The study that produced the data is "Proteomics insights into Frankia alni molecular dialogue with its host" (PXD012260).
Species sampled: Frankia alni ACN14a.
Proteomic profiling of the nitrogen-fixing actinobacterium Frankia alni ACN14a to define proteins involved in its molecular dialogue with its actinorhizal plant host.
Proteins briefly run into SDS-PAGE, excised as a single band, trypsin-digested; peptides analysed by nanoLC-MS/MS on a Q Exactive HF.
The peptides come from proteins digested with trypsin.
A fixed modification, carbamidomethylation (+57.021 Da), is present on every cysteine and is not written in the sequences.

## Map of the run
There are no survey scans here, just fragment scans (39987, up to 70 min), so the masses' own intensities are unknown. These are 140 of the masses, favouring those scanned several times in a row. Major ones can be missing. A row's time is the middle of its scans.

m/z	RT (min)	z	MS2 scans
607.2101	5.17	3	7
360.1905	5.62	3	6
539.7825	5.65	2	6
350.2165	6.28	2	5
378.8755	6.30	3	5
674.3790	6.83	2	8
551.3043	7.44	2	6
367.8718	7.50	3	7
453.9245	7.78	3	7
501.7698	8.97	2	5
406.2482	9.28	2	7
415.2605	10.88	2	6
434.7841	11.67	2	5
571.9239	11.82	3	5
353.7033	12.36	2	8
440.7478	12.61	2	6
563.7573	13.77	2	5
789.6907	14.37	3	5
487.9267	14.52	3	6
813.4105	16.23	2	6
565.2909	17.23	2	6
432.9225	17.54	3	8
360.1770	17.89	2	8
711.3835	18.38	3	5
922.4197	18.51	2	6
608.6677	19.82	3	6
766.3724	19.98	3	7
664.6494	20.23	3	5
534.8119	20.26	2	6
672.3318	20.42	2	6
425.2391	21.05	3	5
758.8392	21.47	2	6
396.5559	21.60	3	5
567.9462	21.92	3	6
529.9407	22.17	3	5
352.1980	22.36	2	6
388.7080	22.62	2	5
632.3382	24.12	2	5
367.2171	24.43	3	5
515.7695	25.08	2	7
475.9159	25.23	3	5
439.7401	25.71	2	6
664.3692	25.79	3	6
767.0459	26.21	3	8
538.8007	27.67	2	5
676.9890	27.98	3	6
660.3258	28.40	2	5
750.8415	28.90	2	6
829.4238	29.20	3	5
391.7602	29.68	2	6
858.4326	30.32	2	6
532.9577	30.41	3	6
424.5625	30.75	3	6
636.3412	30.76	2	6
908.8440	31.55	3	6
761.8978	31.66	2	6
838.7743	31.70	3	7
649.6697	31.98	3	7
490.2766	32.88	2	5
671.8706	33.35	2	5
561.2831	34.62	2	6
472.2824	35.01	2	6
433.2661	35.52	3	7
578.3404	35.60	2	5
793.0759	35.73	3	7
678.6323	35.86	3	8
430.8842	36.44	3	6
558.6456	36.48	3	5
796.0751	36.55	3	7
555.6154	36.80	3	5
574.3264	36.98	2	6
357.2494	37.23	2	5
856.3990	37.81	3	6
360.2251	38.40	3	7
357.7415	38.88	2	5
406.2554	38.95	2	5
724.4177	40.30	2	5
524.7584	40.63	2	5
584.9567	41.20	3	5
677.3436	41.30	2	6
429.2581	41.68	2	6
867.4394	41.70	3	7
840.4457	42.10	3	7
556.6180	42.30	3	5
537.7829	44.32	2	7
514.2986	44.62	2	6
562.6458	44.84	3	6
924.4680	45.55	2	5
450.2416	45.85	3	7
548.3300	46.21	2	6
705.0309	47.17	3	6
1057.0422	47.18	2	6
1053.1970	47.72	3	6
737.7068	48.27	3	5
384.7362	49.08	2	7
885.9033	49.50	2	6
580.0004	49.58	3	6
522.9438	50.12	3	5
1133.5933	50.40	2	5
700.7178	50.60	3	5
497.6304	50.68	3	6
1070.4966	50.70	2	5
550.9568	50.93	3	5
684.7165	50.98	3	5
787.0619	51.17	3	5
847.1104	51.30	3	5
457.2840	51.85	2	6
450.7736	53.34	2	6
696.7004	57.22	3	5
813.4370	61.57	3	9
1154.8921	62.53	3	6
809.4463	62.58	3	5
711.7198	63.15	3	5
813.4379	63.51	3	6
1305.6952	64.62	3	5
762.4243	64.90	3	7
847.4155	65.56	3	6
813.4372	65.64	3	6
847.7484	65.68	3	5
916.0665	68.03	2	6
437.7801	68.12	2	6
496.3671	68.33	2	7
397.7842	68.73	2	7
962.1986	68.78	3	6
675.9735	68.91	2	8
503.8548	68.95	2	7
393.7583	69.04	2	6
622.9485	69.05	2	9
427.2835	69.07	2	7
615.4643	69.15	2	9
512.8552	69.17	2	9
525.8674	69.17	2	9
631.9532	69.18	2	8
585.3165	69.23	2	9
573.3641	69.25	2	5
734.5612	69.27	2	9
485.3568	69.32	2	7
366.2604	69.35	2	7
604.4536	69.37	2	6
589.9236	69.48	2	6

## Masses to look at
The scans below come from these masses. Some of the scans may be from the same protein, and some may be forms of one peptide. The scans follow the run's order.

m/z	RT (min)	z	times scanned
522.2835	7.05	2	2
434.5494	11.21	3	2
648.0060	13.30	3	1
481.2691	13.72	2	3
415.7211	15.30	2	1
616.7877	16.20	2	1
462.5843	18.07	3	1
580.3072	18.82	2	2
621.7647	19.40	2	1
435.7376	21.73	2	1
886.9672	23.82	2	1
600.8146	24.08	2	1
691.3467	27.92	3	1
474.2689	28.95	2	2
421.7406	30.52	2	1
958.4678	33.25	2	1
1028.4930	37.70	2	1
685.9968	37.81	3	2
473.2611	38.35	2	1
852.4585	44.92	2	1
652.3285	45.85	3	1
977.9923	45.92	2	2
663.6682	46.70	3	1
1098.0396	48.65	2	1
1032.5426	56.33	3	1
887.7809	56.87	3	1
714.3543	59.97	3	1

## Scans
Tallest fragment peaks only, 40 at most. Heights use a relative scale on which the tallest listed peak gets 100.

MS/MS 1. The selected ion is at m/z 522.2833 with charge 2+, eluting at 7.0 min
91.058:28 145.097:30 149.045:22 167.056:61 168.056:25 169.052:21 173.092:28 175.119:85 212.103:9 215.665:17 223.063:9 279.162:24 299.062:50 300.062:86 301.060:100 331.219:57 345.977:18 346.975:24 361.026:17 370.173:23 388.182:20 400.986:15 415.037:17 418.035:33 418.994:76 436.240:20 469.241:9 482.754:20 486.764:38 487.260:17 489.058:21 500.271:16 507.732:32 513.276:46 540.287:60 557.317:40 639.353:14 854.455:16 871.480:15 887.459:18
Fragment ions:
  175.119 y1
  540.287 y4-NH3
  331.219 y2
  513.276 prec-H2O^2
  557.317 y4
  486.764 y9^2
  145.097 a2
  173.092 b2
  370.173 b5-H2O
  388.182 b5
  436.240 y8^2
  854.455 y8-NH3
  871.480 y8
  639.353 y5-NH3
  469.241 b6-H2O
  212.103 b3-H2O
Top hit: ATGSAVPERR (0.99)
Protein: Polysaccharide chain length determinant N-terminal domain-containing protein (FRAAL6249, Q0RCF3)

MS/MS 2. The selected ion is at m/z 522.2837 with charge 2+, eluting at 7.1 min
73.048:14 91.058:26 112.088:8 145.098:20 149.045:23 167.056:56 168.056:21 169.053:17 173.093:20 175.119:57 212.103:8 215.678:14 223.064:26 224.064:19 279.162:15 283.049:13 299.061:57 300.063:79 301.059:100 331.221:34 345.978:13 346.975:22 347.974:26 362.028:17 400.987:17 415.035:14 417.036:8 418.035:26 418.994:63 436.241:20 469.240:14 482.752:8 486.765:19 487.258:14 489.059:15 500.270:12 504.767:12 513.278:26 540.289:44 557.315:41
Same precursor as scan 1 and at about the same time. Recurring here: scan 1's b2, y1, y2, y4, y8^2 and y9^2.
Fragment ions:
  175.119 y1
  540.289 y4-NH3
  557.315 y4
  331.221 y2
  513.278 prec-H2O^2
  436.241 y8^2
  145.098 a2
  173.093 b2
  486.765 y9^2
  469.240 b6-H2O
  212.103 b3-H2O
  112.088 immonium R-NH3
Top hit: ATGSAVPERR (0.99)
Protein: Polysaccharide chain length determinant N-terminal domain-containing protein (FRAAL6249, Q0RCF3)

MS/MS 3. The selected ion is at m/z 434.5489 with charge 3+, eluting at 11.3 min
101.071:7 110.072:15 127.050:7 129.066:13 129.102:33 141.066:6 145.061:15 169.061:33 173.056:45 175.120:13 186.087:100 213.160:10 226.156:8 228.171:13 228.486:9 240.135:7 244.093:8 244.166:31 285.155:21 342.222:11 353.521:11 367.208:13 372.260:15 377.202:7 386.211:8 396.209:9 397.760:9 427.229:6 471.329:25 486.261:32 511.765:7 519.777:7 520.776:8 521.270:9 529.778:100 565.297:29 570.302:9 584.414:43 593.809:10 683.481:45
Fragment ions:
  529.778 y9^2
  173.056 b2
  486.261 y8^2
  565.297 y10^2
  145.061 a2
  110.072 immonium H
  367.208 y6^2
  175.120 y1
  353.521 y9^3
  593.809 y11^2
  521.270 y9-NH3^2
  396.209 y11^3
  520.776 y9-H2O^2
  244.093 b3
  377.202 y10^3
  427.229 y7-NH3^2
Top hit: DGASTHSFRPAR (0.99)
Protein: Secreted protein (Partial match) (FRAAL4360, Q0RHM4)
Likely also present: GQVIVKPK/2 at m/z 434.78, with b2 186.087, y2 244.166, b3 285.155, y3 372.260, y4 471.329, y5 584.414, y6 683.481

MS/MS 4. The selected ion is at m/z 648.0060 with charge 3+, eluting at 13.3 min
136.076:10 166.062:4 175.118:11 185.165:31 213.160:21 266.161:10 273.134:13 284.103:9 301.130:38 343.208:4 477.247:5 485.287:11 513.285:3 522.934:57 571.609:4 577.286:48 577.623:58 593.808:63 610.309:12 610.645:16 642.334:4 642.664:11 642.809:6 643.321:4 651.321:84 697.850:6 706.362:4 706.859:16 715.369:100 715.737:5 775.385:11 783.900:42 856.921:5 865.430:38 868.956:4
Fragment ions:
  715.369 y13^2
  651.321 y12^2
  593.808 y11^2
  577.623 y15^3+i
  522.934 y14^3
  577.286 y15^3
  783.900 y14^2
  865.430 y15^2
  301.130 internal YH
  185.165 a2
  213.160 b2
  610.645 y16^3+i
  706.859 y13-NH3^2
  273.134 internal YH-CO
  610.309 y16^3
  175.118 y1
  775.385 y14-NH3^2
  485.287 a4
  136.076 immonium Y
  266.161 internal HK
  642.809 y12-NH3^2
  856.921 y15-NH3^2
  477.247 b9-H2O^2
  343.208 y3
  642.334 prec-NH3^3
  706.362 y13-H2O^2
  513.285 b4
Top hit: IVYHKDGASTHSFRPAR (0.90)
Protein: Secreted protein (Partial match) (FRAAL4360, Q0RHM4)

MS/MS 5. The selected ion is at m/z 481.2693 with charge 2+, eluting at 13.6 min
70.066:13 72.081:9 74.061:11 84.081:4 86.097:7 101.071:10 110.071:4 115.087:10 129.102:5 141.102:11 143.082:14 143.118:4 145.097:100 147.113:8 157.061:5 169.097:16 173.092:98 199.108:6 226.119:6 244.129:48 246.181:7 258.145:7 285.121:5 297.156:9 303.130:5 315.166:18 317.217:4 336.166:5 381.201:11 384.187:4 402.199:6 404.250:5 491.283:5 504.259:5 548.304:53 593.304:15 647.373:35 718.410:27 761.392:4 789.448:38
Fragment ions:
  145.097 a2
  173.092 b2
  548.304 y6
  244.129 b3
  789.448 y9
  647.373 y7
  718.410 y8
  315.166 b4
  143.082 internal AA
  74.061 a1
  115.087 internal AA-CO
  297.156 b4-H2O
  72.081 immonium V
  147.113 y1
  246.181 y2
  258.145 internal SAV
  226.119 b3-H2O
  491.283 y5
  129.102 y1-H2O
  303.130 internal GSSA
  404.250 y4
  317.217 y3
  84.081 immonium K-NH3
Top hit: TAAAVGSSAVK (0.99)
Protein: Polysaccharide chain length determinant N-terminal domain-containing protein (FRAAL6249, Q0RCF3)

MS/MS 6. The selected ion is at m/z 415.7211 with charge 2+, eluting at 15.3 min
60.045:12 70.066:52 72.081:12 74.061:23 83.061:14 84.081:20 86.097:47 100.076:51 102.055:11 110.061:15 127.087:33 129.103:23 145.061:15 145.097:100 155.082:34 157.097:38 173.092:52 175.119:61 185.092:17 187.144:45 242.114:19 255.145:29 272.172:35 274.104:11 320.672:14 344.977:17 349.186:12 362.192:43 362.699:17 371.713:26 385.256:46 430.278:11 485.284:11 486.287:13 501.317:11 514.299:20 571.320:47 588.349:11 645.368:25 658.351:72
Fragment ions:
  145.097 a2
  658.351 y6
  175.119 y1
  173.092 b2
  70.066 immonium P
  571.320 y5
  86.097 immonium L/I
  385.256 y3
  272.172 y2
  155.082 b2-H2O
  255.145 y2-NH3
  74.061 immonium T
  514.299 y4
  242.114 b3-H2O
  145.061 internal SG
  320.672 y6-H2O^2
  60.045 immonium S
  274.104 internal SGE
  102.055 immonium E
Top hit: ATSGELPR (0.99)
Protein: Polysaccharide chain length determinant N-terminal domain-containing protein (FRAAL6249, Q0RCF3)

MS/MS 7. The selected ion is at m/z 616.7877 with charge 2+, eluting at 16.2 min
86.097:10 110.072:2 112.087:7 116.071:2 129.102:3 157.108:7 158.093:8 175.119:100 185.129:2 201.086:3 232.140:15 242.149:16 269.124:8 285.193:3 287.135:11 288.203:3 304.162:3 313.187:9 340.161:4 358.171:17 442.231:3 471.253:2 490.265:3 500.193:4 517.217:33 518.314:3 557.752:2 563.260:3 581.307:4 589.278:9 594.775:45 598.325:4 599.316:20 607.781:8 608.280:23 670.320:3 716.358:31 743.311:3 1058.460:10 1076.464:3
Fragment ions:
  175.119 y1
  517.217 b5
  716.358 y6
  608.280 prec-NH3^2
  1058.460 b10
  607.781 prec-H2O^2
  158.093 y1-NH3
  112.087 immonium R-NH3
  157.108 y1-H2O
  500.193 b5-NH3
  490.265 y4
  1076.464 y10
  743.311 b7
Top hit: RGGMDPEVTDR (0.90)
Protein: Polysaccharide chain length determinant N-terminal domain-containing protein (FRAAL6249, Q0RCF3)

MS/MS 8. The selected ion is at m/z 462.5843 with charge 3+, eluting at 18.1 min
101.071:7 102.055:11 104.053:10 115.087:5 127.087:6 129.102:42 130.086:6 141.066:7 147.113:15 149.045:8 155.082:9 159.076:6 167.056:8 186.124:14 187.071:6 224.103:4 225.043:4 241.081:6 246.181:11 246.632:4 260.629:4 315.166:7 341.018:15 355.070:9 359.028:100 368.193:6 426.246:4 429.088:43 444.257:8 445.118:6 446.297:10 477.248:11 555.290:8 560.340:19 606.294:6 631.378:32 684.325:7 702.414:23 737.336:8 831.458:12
Fragment ions:
  129.102 y1-H2O
  631.378 y6
  702.414 y7
  560.340 y5
  147.113 y1
  186.124 b2
  831.458 y8
  102.055 immonium E
  246.181 y2
  446.297 y4
  555.290 b6
  101.071 immonium Q
  684.325 b7
  315.166 internal NSL
  130.086 y1-NH3
Top hit: GKGPSQEAANSLVK (0.99)
Protein: Polysaccharide chain length determinant N-terminal domain-containing protein (FRAAL6249, Q0RCF3)

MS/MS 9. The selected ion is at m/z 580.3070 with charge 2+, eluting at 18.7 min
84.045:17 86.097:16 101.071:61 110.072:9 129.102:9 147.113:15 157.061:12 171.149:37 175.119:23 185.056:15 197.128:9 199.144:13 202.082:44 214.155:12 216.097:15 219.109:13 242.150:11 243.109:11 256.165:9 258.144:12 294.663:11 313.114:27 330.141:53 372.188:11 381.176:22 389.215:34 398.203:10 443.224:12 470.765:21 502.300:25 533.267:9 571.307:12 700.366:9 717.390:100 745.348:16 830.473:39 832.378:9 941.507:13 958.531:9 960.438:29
Fragment ions:
  717.390 y6
  101.071 immonium Q
  330.141 b3
  202.082 b2
  830.473 y7
  389.215 y3
  313.114 b3-NH3
  502.300 y4
  470.765 y8-H2O^2
  84.045 immonium Q-NH3
  86.097 immonium L/I
  185.056 b2-NH3
  216.097 internal SQ
  147.113 y1
  941.507 y8-NH3
  214.155 internal QI-CO
  571.307 prec-H2O^2
  258.144 y2-NH3
  443.224 b4
  242.150 internal QI
  372.188 y3-NH3
  243.109 internal NQ
  700.366 y6-NH3
  129.102 y1-H2O
  958.531 y8
Top hit: SNQISQLNQK (0.99)
Protein: Polysaccharide chain length determinant N-terminal domain-containing protein (FRAAL6249, Q0RCF3)
Likely also present: VVGASPDGDSVR/2 at m/z 579.79, with y1 175.119, b2 199.144, b3 256.165, y5 533.267, y7 745.348, y8 832.378, y10 960.438

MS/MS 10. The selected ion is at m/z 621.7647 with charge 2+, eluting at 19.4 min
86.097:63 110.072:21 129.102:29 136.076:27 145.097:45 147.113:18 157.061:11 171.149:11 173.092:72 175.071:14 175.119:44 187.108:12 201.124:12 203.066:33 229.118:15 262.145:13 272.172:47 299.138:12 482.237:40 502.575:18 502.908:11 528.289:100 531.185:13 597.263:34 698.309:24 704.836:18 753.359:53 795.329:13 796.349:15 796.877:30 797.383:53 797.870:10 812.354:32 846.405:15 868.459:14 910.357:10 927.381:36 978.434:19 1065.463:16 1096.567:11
Fragment ions:
  86.097 immonium L/I
  175.119 y1
  482.237 y4
  927.381 y8
  597.263 y5
  203.066 b2
  812.354 y7
  136.076 immonium Y
  698.309 y6
  175.071 a2
  795.329 y7-NH3
  299.138 y5^2
  910.357 y8-NH3
Top hit: SDLDNTN[Deamidated]GYSR (0.99)
Protein: Secreted protein (Partial match) (FRAAL4360, Q0RHM4)

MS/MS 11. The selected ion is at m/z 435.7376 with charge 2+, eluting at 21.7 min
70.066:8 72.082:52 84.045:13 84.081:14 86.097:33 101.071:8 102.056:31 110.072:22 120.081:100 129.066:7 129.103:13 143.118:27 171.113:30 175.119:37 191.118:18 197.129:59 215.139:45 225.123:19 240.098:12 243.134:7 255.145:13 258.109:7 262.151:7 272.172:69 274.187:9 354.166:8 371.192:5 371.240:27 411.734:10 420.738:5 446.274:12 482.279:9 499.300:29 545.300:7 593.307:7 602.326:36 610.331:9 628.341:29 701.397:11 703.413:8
Fragment ions:
  272.172 y2
  197.129 internal VP
  72.082 immonium V
  215.139 a2
  175.119 y1
  86.097 immonium L/I
  102.056 a1
  628.341 y5
  499.300 y4
  371.240 y3
  225.123 b2-H2O
  255.145 y2-NH3
  84.045 immonium E-H2O
  240.098 internal EQ-H2O
  610.331 y5-H2O
  354.166 b3-H2O
  101.071 immonium Q
  70.066 immonium P
  243.134 b2
  258.109 internal EQ
  371.192 internal LEQ
Top hit: ELEQVPR (0.99)
Protein: Polysaccharide chain length determinant N-terminal domain-containing protein (FRAAL6249, Q0RCF3)

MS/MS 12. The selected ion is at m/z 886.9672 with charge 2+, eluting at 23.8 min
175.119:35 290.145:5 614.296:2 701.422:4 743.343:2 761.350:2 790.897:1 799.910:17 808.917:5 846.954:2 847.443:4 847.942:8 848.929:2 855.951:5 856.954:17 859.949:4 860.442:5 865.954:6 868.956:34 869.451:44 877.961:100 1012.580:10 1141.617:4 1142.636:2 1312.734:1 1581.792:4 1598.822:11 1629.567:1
Fragment ions:
  877.961 prec-H2O^2
  175.119 y1
  799.910 b14^2
  1598.822 b14
  1012.580 b9
  290.145 y2
  1581.792 b14-NH3
  1141.617 b10
  743.343 y6-H2O
  761.350 y6
  614.296 y5-H2O
  790.897 b14-H2O^2
Top hit: IATQLTLRDEGREDR (0.90)
Protein: Thioesterase domain-containing protein (FRAAL3520, Q0RJZ7)

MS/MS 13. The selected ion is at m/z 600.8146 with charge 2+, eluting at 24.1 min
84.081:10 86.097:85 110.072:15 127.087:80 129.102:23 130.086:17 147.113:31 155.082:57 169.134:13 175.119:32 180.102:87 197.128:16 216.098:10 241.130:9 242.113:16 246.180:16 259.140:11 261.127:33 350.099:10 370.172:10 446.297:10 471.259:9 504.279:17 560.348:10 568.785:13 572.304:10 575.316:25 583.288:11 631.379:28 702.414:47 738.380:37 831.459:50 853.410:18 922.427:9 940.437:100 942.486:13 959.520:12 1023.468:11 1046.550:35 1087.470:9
Relative to scan 8, the neutral mass is about 185.12 Da lighter. Shared peaks include scan 8's y1, y2, y4, y5, y6, y7 and y8. Shifted by that mass: that scan's b6 to 370.172 (b4 here).
Fragment ions:
  86.097 immonium L/I
  127.087 a2
  155.082 b2
  831.459 y8
  702.414 y7
  1046.550 y10
  147.113 y1
  631.379 y6
  129.102 y1-H2O
  130.086 y1-NH3
  246.180 y2
  242.113 b3
  942.486 y9-NH3
  959.520 y9
  216.098 internal SQ
  560.348 y5
  572.304 y11^2
  370.172 b4
  84.081 immonium K-NH3
  446.297 y4
  471.259 y9-H2O^2
Top hit: GPSQEAANSLVK (0.99)
Protein: Polysaccharide chain length determinant N-terminal domain-containing protein (FRAAL6249, Q0RCF3)
Likely also present: IM[Oxidation]SDYATVER/2 at m/z 600.78, with y1 175.119, b2 261.127, y4 504.279, y5 575.316, y6 738.380, y7 853.410, y8 940.437, y9 1087.470

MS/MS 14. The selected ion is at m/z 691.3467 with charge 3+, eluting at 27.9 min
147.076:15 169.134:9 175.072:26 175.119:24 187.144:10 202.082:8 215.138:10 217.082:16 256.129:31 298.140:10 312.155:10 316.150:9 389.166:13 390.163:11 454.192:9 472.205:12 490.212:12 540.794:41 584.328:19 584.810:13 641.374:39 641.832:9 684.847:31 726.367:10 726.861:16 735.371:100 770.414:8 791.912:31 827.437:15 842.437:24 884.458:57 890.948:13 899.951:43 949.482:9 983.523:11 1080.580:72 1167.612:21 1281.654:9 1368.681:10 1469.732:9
Fragment ions:
  735.371 y15^2
  1080.580 y11
  884.458 y9
  899.951 y18^2
  540.794 y11^2
  641.374 y6
  256.129 b3-H2O
  684.847 y14^2
  791.912 y16^2
  175.072 b2
  842.437 y17^2
  175.119 y1
  1167.612 y12
  726.861 y15-NH3^2
  217.082 internal DT
  827.437 y8
  147.076 a2
  890.948 y18-H2O^2
  389.166 b4
  472.205 b5-H2O
  490.212 b5
  390.163 internal TSNS
  983.523 y10
  187.144 internal TI-CO
  1368.681 y14
  298.140 internal VDT-H2O
  726.367 y15-H2O^2
  215.138 internal TI
  316.150 internal VDT
  949.482 y19^2
  1281.654 y13
  1469.732 y15
  202.082 internal SN
  770.414 y7
Top hit: SSVDTITSNSPVGGEGPPSKR (0.99)
Protein: Polysaccharide chain length determinant N-terminal domain-containing protein (FRAAL6249, Q0RCF3)

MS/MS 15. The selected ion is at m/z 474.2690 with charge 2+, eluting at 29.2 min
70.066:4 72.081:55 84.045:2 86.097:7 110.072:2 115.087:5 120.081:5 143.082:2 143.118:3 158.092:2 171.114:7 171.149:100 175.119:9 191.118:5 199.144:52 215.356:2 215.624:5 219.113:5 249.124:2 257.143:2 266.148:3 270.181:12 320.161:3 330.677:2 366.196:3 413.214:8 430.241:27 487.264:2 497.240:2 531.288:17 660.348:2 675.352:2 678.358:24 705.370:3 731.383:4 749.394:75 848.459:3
Fragment ions:
  171.149 a2
  749.394 y7
  72.081 immonium V
  199.144 b2
  430.241 y4
  678.358 y6
  531.288 y5
  270.181 b3
  175.119 y1
  413.214 y4-NH3
  171.114 internal VA
  215.624 y4^2
  120.081 immonium F
  191.118 internal AF-CO
  219.113 internal AF
  70.066 immonium P
  731.383 y7-H2O
  366.196 y7-H2O^2
  848.459 y8
  143.118 internal VA-CO
  320.161 internal AFT
  266.148 y5^2
  330.677 y6-H2O^2
  257.143 y5-H2O^2
  249.124 internal FT
  660.348 y6-H2O
  158.092 y1-NH3
Top hit: VVAFTPASR (0.99)
Protein: Polysaccharide chain length determinant N-terminal domain-containing protein (FRAAL6249, Q0RCF3)

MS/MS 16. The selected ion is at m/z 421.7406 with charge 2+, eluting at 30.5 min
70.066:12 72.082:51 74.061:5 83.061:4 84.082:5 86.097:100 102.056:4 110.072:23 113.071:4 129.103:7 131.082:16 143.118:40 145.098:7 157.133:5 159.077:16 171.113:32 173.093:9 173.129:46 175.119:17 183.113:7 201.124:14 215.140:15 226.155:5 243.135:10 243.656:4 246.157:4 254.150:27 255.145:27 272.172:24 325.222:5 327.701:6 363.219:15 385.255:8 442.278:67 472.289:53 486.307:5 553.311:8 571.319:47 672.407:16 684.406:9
Fragment ions:
  86.097 immonium L/I
  442.278 y4
  173.129 internal SL-CO
  143.118 internal GL-CO
  171.113 internal GL
  255.145 y2-NH3
  254.150 b3-H2O
  272.172 y2
  175.119 y1
  159.077 b2
  131.082 a2
  215.140 internal LE-CO
  201.124 internal SL
  70.066 immonium P
  243.135 internal LE
  684.406 y6
  553.311 y5-H2O
  385.255 y3
  183.113 internal SL-H2O
  102.056 immonium E
Top hit: ASLEGLPR (0.99)
Protein: Polysaccharide chain length determinant N-terminal domain-containing protein (FRAAL6249, Q0RCF3)

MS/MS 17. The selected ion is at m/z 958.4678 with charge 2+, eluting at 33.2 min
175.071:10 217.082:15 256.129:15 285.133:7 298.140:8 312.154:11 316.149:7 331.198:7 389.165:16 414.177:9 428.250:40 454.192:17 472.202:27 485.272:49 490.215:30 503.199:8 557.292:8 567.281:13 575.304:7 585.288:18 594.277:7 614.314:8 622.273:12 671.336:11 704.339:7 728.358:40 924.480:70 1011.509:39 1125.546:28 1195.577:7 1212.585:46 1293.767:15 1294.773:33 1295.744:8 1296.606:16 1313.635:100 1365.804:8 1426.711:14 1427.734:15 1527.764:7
Compared with scan 14, the neutral mass is about 156.10 Da lighter. Shared peaks include scan 14's b2, b4 and b5. Moved by the same mass: that scan's y6 to 485.272 (y5 here), y7 to 614.314 (y6 here), y8 to 671.336 (y7 here), y9 to 728.358 (y8 here), y11 to 924.480 (y10 here).
Fragment ions:
  1313.635 y14
  924.480 y10
  485.272 y5
  1212.585 y13
  728.358 y8
  428.250 y4
  1011.509 y11
  490.215 b5
  1125.546 y12
  472.202 b5-H2O
  585.288 b6-H2O
  1296.606 y14-NH3
  389.165 b4
  217.082 internal DT
  256.129 b3-H2O
  1426.711 y15
  671.336 y7
  175.071 b2
  614.314 y6
  298.140 internal VDT-H2O
  316.149 internal VDT
  331.198 y3
  1527.764 y16
  704.339 b7
Top hit: SSVDTITSNSPVGGEGPPSK (0.99)
Protein: Polysaccharide chain length determinant N-terminal domain-containing protein (FRAAL6249, Q0RCF3)

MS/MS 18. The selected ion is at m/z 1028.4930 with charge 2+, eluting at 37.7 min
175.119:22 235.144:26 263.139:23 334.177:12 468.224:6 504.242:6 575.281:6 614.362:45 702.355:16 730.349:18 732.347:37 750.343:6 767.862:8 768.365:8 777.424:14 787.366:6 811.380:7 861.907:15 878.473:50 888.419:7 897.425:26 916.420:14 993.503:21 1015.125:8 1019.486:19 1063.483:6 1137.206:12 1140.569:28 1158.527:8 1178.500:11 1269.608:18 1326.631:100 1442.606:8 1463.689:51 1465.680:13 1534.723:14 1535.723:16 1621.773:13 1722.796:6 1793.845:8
Fragment ions:
  1326.631 y12
  1463.689 y13
  878.473 y8
  614.362 y6
  732.347 y13^2
  1140.569 y10
  897.425 y17^2
  235.144 a2
  263.139 b2
  175.119 y1
  993.503 y9
  1019.486 prec-H2O^2
  730.349 b7
  1269.608 y11
  702.355 a7
  1535.723 y14+i
  861.907 y16^2
  1534.723 y14
  916.420 b9
  777.424 y7
  1621.773 y15
  334.177 b3
  1178.500 b11
  1442.606 b13
  768.365 y14^2+i
  1793.845 y17
  767.862 y14^2
  888.419 y17-H2O^2
  811.380 y15^2
  575.281 b6-H2O
  787.366 b8
  1063.483 b10
  1722.796 y16
  504.242 b5-H2O
Top hit: YVATSAHGEFDTYPASAIR (0.99)
Protein: Secreted protein (Partial match) (FRAAL4360, Q0RHM4)

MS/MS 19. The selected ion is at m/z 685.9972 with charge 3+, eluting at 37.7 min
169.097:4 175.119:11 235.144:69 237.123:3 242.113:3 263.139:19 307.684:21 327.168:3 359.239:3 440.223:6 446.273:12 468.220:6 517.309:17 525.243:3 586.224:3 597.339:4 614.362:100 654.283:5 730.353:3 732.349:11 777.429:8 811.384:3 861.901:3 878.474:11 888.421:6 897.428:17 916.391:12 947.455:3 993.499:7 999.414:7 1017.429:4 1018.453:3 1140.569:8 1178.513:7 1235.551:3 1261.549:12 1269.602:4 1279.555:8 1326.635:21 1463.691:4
The same neutral mass as scan 18, at another charge and at about the same time. The peaks in common include that scan's y10, y11, y12, y13, y13^2, y15^2, y16^2 and y17^2.
Fragment ions:
  614.362 y6
  235.144 a2
  1326.635 y12
  307.684 y6^2
  263.139 b2
  897.428 y17^2
  517.309 y5
  446.273 y4
  1261.549 b12-H2O
  175.119 y1
  732.349 y13^2
  878.474 y8
  777.429 y7
  1140.569 y10
  1279.555 b12
  1178.513 b11
  993.499 y9
  888.421 y17-H2O^2
  597.339 y6-NH3
  1269.602 y11
  169.097 internal PA
  1463.691 y13
  327.168 internal PASA
  730.353 b7
  861.901 y16^2
  811.384 y15^2
  359.239 y3
Top hit: YVATSAHGEFDTYPASAIR (0.99)
Protein: Secreted protein (Partial match) (FRAAL4360, Q0RHM4)

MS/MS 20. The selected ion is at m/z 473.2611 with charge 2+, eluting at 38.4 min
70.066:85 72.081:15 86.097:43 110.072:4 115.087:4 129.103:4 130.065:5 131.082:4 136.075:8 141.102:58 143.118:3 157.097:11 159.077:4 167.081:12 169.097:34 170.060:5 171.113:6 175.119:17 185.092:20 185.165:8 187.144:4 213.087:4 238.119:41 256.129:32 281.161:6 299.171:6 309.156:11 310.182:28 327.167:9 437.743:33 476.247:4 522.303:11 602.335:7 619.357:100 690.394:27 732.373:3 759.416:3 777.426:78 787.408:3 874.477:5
Fragment ions:
  619.357 y5
  70.066 immonium P
  777.426 y7
  141.102 a2
  86.097 immonium L/I
  238.119 b3-H2O
  169.097 b2
  437.743 y8^2
  256.129 b3
  310.182 y5^2
  690.394 y6
  185.092 internal PS
  175.119 y1
  167.081 internal PS-H2O
  522.303 y4
  157.097 internal PS-CO
  309.156 b4-H2O
  327.167 b4
  602.335 y5-NH3
  299.171 a4
  874.477 y8
  131.082 internal SA-CO
  159.077 internal SA
  759.416 y7-H2O
Top hit: APSAPSLFR (0.99)
Protein: Polysaccharide chain length determinant N-terminal domain-containing protein (FRAAL6249, Q0RCF3)

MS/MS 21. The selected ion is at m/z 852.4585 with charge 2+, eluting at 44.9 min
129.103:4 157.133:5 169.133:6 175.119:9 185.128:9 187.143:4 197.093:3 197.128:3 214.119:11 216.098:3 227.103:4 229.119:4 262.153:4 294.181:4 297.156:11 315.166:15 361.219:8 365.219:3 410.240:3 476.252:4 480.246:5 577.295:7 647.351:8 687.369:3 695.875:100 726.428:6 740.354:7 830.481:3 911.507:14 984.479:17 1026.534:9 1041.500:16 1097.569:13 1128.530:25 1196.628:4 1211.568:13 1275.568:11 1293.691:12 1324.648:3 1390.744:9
Fragment ions:
  695.875 y14^2
  911.507 y9
  1097.569 y11
  1293.691 y13
  175.119 y1
  1026.534 y10
  185.128 b2
  1390.744 y14
  647.351 y13^2
  169.133 internal PV-CO
  726.428 y7
  157.133 a2
  480.246 internal PPVAD
  294.181 internal PPV
  1196.628 y12
  227.103 internal EP
  365.219 internal PPVA
  197.128 internal PV
  687.369 y14-NH3^2
Top hit: LAEPPVADGQGGPNLLR (0.99)
Protein: Polysaccharide chain length determinant N-terminal domain-containing protein (FRAAL6249, Q0RCF3)
Likely also present: VNTLM[Oxidation]SGPFYTDVSR/2 at m/z 851.91, with b2 214.119, y2 262.153, b3 315.166, y3 361.219, y5 577.295, y6 740.354, y8 984.479, y9 1041.500, y10 1128.530, y11 1275.568

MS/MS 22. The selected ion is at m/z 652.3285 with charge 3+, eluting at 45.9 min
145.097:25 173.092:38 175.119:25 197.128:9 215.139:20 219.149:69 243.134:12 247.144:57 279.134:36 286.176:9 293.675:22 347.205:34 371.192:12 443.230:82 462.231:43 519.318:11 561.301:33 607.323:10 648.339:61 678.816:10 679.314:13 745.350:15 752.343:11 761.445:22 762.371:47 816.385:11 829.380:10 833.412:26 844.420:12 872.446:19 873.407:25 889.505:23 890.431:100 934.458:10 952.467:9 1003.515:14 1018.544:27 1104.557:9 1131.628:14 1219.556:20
Fragment ions:
  890.431 y9
  219.149 a2
  648.339 y6
  247.144 b2
  762.371 y7
  462.231 y4
  173.092 internal AT
  347.205 y3
  561.301 y5
  833.412 y8
  873.407 y9-NH3
  145.097 internal AT-CO
  175.119 y1
  215.139 internal TL
  745.350 y7-NH3
  1003.515 y10
  816.385 y8-NH3
  934.458 b9-H2O
  1104.557 y11
  197.128 internal TL-H2O
  952.467 b9
Top hit: VFLSTTSDTLGANSVDATR (0.99)
Protein: Polysaccharide chain length determinant N-terminal domain-containing protein (FRAAL6249, Q0RCF3)

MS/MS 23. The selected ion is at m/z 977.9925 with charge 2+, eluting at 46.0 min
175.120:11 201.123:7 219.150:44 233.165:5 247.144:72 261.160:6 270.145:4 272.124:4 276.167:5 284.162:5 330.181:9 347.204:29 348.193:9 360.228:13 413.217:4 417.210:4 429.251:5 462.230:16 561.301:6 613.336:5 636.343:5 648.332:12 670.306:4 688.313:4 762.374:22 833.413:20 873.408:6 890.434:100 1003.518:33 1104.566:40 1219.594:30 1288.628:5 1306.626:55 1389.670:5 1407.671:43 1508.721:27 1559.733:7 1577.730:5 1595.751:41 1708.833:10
The same neutral mass as scan 22, in a different charge state and at about the same time. Shared peaks include scan 22's y4, y5, y6, y7, y8, y9, y10 and y11.
Fragment ions:
  890.434 y9
  247.144 b2
  1306.626 y13
  219.150 a2
  1407.671 y14
  1595.751 y16
  1104.566 y11
  1003.518 y10
  1219.594 y12
  347.204 y3
  1508.721 y15
  762.374 y7
  833.413 y8
  462.230 y4
  360.228 b3
  648.332 y6
  175.120 y1
  1708.833 y17
  348.193 internal FLS
  330.181 y3-NH3
  201.123 internal LS
  261.160 internal FL
  561.301 y5
  873.408 y9-NH3
  1389.670 y14-H2O
  429.251 b4-H2O
  233.165 internal FL-CO
  1577.730 y16-H2O
  276.167 y2
Top hit: VFLSTTSDTLGANSVDATR (0.99)
Protein: Polysaccharide chain length determinant N-terminal domain-containing protein (FRAAL6249, Q0RCF3)

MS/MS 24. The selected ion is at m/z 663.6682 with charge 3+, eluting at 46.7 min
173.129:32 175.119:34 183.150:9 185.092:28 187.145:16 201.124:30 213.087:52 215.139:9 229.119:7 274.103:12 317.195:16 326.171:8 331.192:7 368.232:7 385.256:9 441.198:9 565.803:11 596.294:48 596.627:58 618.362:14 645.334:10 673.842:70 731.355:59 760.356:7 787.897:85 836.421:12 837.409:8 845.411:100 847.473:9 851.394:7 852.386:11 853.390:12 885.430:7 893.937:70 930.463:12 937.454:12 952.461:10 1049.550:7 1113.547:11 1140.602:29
Fragment ions:
  845.411 y14^2
  787.897 y13^2
  893.937 y15^2
  673.842 y11^2
  731.355 y12^2
  596.627 y15^3+i
  213.087 internal PD
  596.294 y15^3
  175.119 y1
  173.129 a2
  201.124 b2
  185.092 internal SP
  937.454 y16^2
  565.803 y9^2
  441.198 internal PDLD
  385.256 y3
  326.171 internal PDL
  885.430 y15-NH3^2
  368.232 y3-NH3
  229.119 internal DL
Top hit: LSPDLDSEVERETMPLR at M+2 (0.99)
Protein: Thioesterase domain-containing protein (FRAAL3520, Q0RJZ7)

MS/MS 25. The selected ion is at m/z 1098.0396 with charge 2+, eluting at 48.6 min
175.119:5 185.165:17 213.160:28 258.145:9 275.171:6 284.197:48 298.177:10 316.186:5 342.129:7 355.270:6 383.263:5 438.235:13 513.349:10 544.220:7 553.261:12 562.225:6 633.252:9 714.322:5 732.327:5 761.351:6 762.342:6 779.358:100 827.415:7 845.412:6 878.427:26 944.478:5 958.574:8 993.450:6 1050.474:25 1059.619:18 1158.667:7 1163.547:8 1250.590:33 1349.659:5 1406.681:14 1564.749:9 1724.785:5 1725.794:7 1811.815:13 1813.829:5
Fragment ions:
  779.358 y6
  284.197 b3
  1250.590 y11
  213.160 b2
  878.427 y7
  1050.474 y9
  185.165 a2
  1406.681 y13
  1811.815 y17
  438.235 y3
  553.261 y4
  1564.749 y15
  258.145 y2-NH3
  633.252 internal PEDYQ
  1163.547 y10
  827.415 b9-H2O
  342.129 internal PED
  1725.794 y16+i
  761.351 y6-H2O
  275.171 y2
  993.450 y8
  355.270 a4
  845.412 b9
  1349.659 y12
  383.263 b4
  944.478 b10
  1724.785 y16
Top hit: VIAVSCGTGVSLGDVPEDYQK at M+1 (0.99)
Protein: Thioesterase domain-containing protein (FRAAL3520, Q0RJZ7)

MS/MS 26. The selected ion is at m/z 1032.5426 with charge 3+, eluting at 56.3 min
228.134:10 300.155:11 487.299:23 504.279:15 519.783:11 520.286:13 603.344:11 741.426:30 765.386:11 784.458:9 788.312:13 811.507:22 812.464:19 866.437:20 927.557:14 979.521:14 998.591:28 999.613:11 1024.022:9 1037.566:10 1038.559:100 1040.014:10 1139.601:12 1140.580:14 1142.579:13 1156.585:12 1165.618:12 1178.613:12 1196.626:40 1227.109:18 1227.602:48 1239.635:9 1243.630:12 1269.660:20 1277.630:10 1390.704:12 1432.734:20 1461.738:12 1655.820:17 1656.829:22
Fragment ions: none
Top hit: unknown

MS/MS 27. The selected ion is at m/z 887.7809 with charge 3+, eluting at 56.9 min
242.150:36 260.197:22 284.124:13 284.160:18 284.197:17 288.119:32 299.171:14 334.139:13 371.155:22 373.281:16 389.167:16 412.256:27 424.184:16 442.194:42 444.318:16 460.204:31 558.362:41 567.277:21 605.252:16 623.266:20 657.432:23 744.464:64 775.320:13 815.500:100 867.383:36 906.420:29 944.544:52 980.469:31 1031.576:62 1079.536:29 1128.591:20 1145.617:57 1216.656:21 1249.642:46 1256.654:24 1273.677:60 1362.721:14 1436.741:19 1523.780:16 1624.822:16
Fragment ions:
  815.500 y8
  744.464 y7
  1031.576 y10
  1273.677 y13
  1145.617 y11
  944.544 y9
  442.194 b5-H2O
  558.362 y5
  288.119 b3
  460.204 b5
  906.420 b9-H2O
  412.256 internal NALI
  1256.654 y13-NH3
  657.432 y6
  371.155 b4-H2O
  260.197 y2
  1216.656 y12
  1128.591 y11-NH3
  623.266 b6
  1436.741 y14
  605.252 b6-H2O
  444.318 y4
  1523.780 y15
  389.167 b4
  373.281 y3
  1624.822 y16
  299.171 internal NAL
Top hit: SAETAYSTLLTSYGANSEASVNALIK (0.99)
Protein: Polysaccharide chain length determinant N-terminal domain-containing protein (FRAAL6249, Q0RCF3)

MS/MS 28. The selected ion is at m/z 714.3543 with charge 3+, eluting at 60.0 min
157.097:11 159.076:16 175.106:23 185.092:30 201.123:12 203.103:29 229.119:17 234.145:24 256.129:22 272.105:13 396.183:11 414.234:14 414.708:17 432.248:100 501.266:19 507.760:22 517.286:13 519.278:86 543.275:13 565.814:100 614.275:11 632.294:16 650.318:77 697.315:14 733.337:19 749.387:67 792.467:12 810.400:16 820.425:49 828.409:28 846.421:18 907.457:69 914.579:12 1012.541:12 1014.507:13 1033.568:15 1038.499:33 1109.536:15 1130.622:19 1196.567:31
Fragment ions:
  432.248 y4
  519.278 y5
  650.318 y6
  907.457 y9
  749.387 y7
  820.425 y8
  1038.499 y10
  1196.567 y12
  185.092 b2-H2O
  203.103 b2
  828.409 b9-H2O
  234.145 y2
  175.106 a2
  256.129 b3-H2O
  501.266 y5-H2O
  733.337 b8
  846.421 b9
  159.076 internal AS
  632.294 b7
  1109.536 y11
  414.234 y4-H2O
  1014.507 b11-H2O
  614.275 b7-H2O
Top hit: TTASAAETLVSAMSAVMSPTSK (0.99)
Protein: Polysaccharide chain length determinant N-terminal domain-containing protein (FRAAL6249, Q0RCF3)

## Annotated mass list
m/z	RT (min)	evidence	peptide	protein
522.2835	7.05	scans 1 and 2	ATGSAVPERR	Polysaccharide chain length determinant N-terminal domain-containing protein (Q0RCF3)
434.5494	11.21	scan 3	DGASTHSFRPAR	Secreted protein (Partial match) (Q0RHM4)
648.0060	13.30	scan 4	IVYHKDGASTHSFRPAR	Secreted protein (Partial match) (Q0RHM4)
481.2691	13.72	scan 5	TAAAVGSSAVK	Polysaccharide chain length determinant N-terminal domain-containing protein (Q0RCF3)
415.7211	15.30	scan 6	ATSGELPR	Polysaccharide chain length determinant N-terminal domain-containing protein (Q0RCF3)
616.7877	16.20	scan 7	RGGMDPEVTDR	Polysaccharide chain length determinant N-terminal domain-containing protein (Q0RCF3)
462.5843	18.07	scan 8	GKGPSQEAANSLVK	Polysaccharide chain length determinant N-terminal domain-containing protein (Q0RCF3)
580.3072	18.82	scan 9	SNQISQLNQK	Polysaccharide chain length determinant N-terminal domain-containing protein (Q0RCF3)
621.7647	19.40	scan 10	SDLDNTN[Deamidated]GYSR	Secreted protein (Partial match) (Q0RHM4)
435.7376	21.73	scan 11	ELEQVPR	Polysaccharide chain length determinant N-terminal domain-containing protein (Q0RCF3)
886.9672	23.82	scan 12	IATQLTLRDEGREDR	Thioesterase domain-containing protein (Q0RJZ7)
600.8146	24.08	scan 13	GPSQEAANSLVK	Polysaccharide chain length determinant N-terminal domain-containing protein (Q0RCF3)
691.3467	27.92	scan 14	SSVDTITSNSPVGGEGPPSKR	Polysaccharide chain length determinant N-terminal domain-containing protein (Q0RCF3)
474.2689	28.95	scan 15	VVAFTPASR	Polysaccharide chain length determinant N-terminal domain-containing protein (Q0RCF3)
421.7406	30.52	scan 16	ASLEGLPR	Polysaccharide chain length determinant N-terminal domain-containing protein (Q0RCF3)
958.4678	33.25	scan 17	SSVDTITSNSPVGGEGPPSK	Polysaccharide chain length determinant N-terminal domain-containing protein (Q0RCF3)
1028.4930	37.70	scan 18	YVATSAHGEFDTYPASAIR	Secreted protein (Partial match) (Q0RHM4)
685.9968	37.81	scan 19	YVATSAHGEFDTYPASAIR	Secreted protein (Partial match) (Q0RHM4)
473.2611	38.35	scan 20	APSAPSLFR	Polysaccharide chain length determinant N-terminal domain-containing protein (Q0RCF3)
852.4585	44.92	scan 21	LAEPPVADGQGGPNLLR	Polysaccharide chain length determinant N-terminal domain-containing protein (Q0RCF3)
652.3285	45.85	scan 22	VFLSTTSDTLGANSVDATR	Polysaccharide chain length determinant N-terminal domain-containing protein (Q0RCF3)
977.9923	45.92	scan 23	VFLSTTSDTLGANSVDATR	Polysaccharide chain length determinant N-terminal domain-containing protein (Q0RCF3)
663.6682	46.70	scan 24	LSPDLDSEVERETMPLR at M+2	Thioesterase domain-containing protein (Q0RJZ7)
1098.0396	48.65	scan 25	VIAVSCGTGVSLGDVPEDYQK at M+1	Thioesterase domain-containing protein (Q0RJZ7)
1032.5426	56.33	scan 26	unknown	-
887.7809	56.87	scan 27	SAETAYSTLLTSYGANSEASVNALIK	Polysaccharide chain length determinant N-terminal domain-containing protein (Q0RCF3)
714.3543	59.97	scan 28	TTASAAETLVSAMSAVMSPTSK	Polysaccharide chain length determinant N-terminal domain-containing protein (Q0RCF3)

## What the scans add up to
- Scans 1, 2, 5, 6, 7, 8, 9, 11, 13, 14, 15, 16, 17, 20, 21, 22, 23, 27 and 28: 17 peptides of Polysaccharide chain length determinant N-terminal domain-containing protein (FRAAL6249, Q0RCF3). These scans cover residues 14-22, 59-77, 125-164, 192-201, 207-234, 284-314, 349-364, 448-454 and 477-517 of its 523 residues.
- Scans 3, 4, 10, 18 and 19: 4 peptides of Secreted protein (Partial match) (FRAAL4360, Q0RHM4). These scans cover residues 128-138, 184-202 and 210-226 of its 315 residues.
- Scans 12, 24 and 25: 3 peptides of Thioesterase domain-containing protein (FRAAL3520, Q0RJZ7). These scans cover residues 33-49, 128-148 and 253-267 of its 279 residues.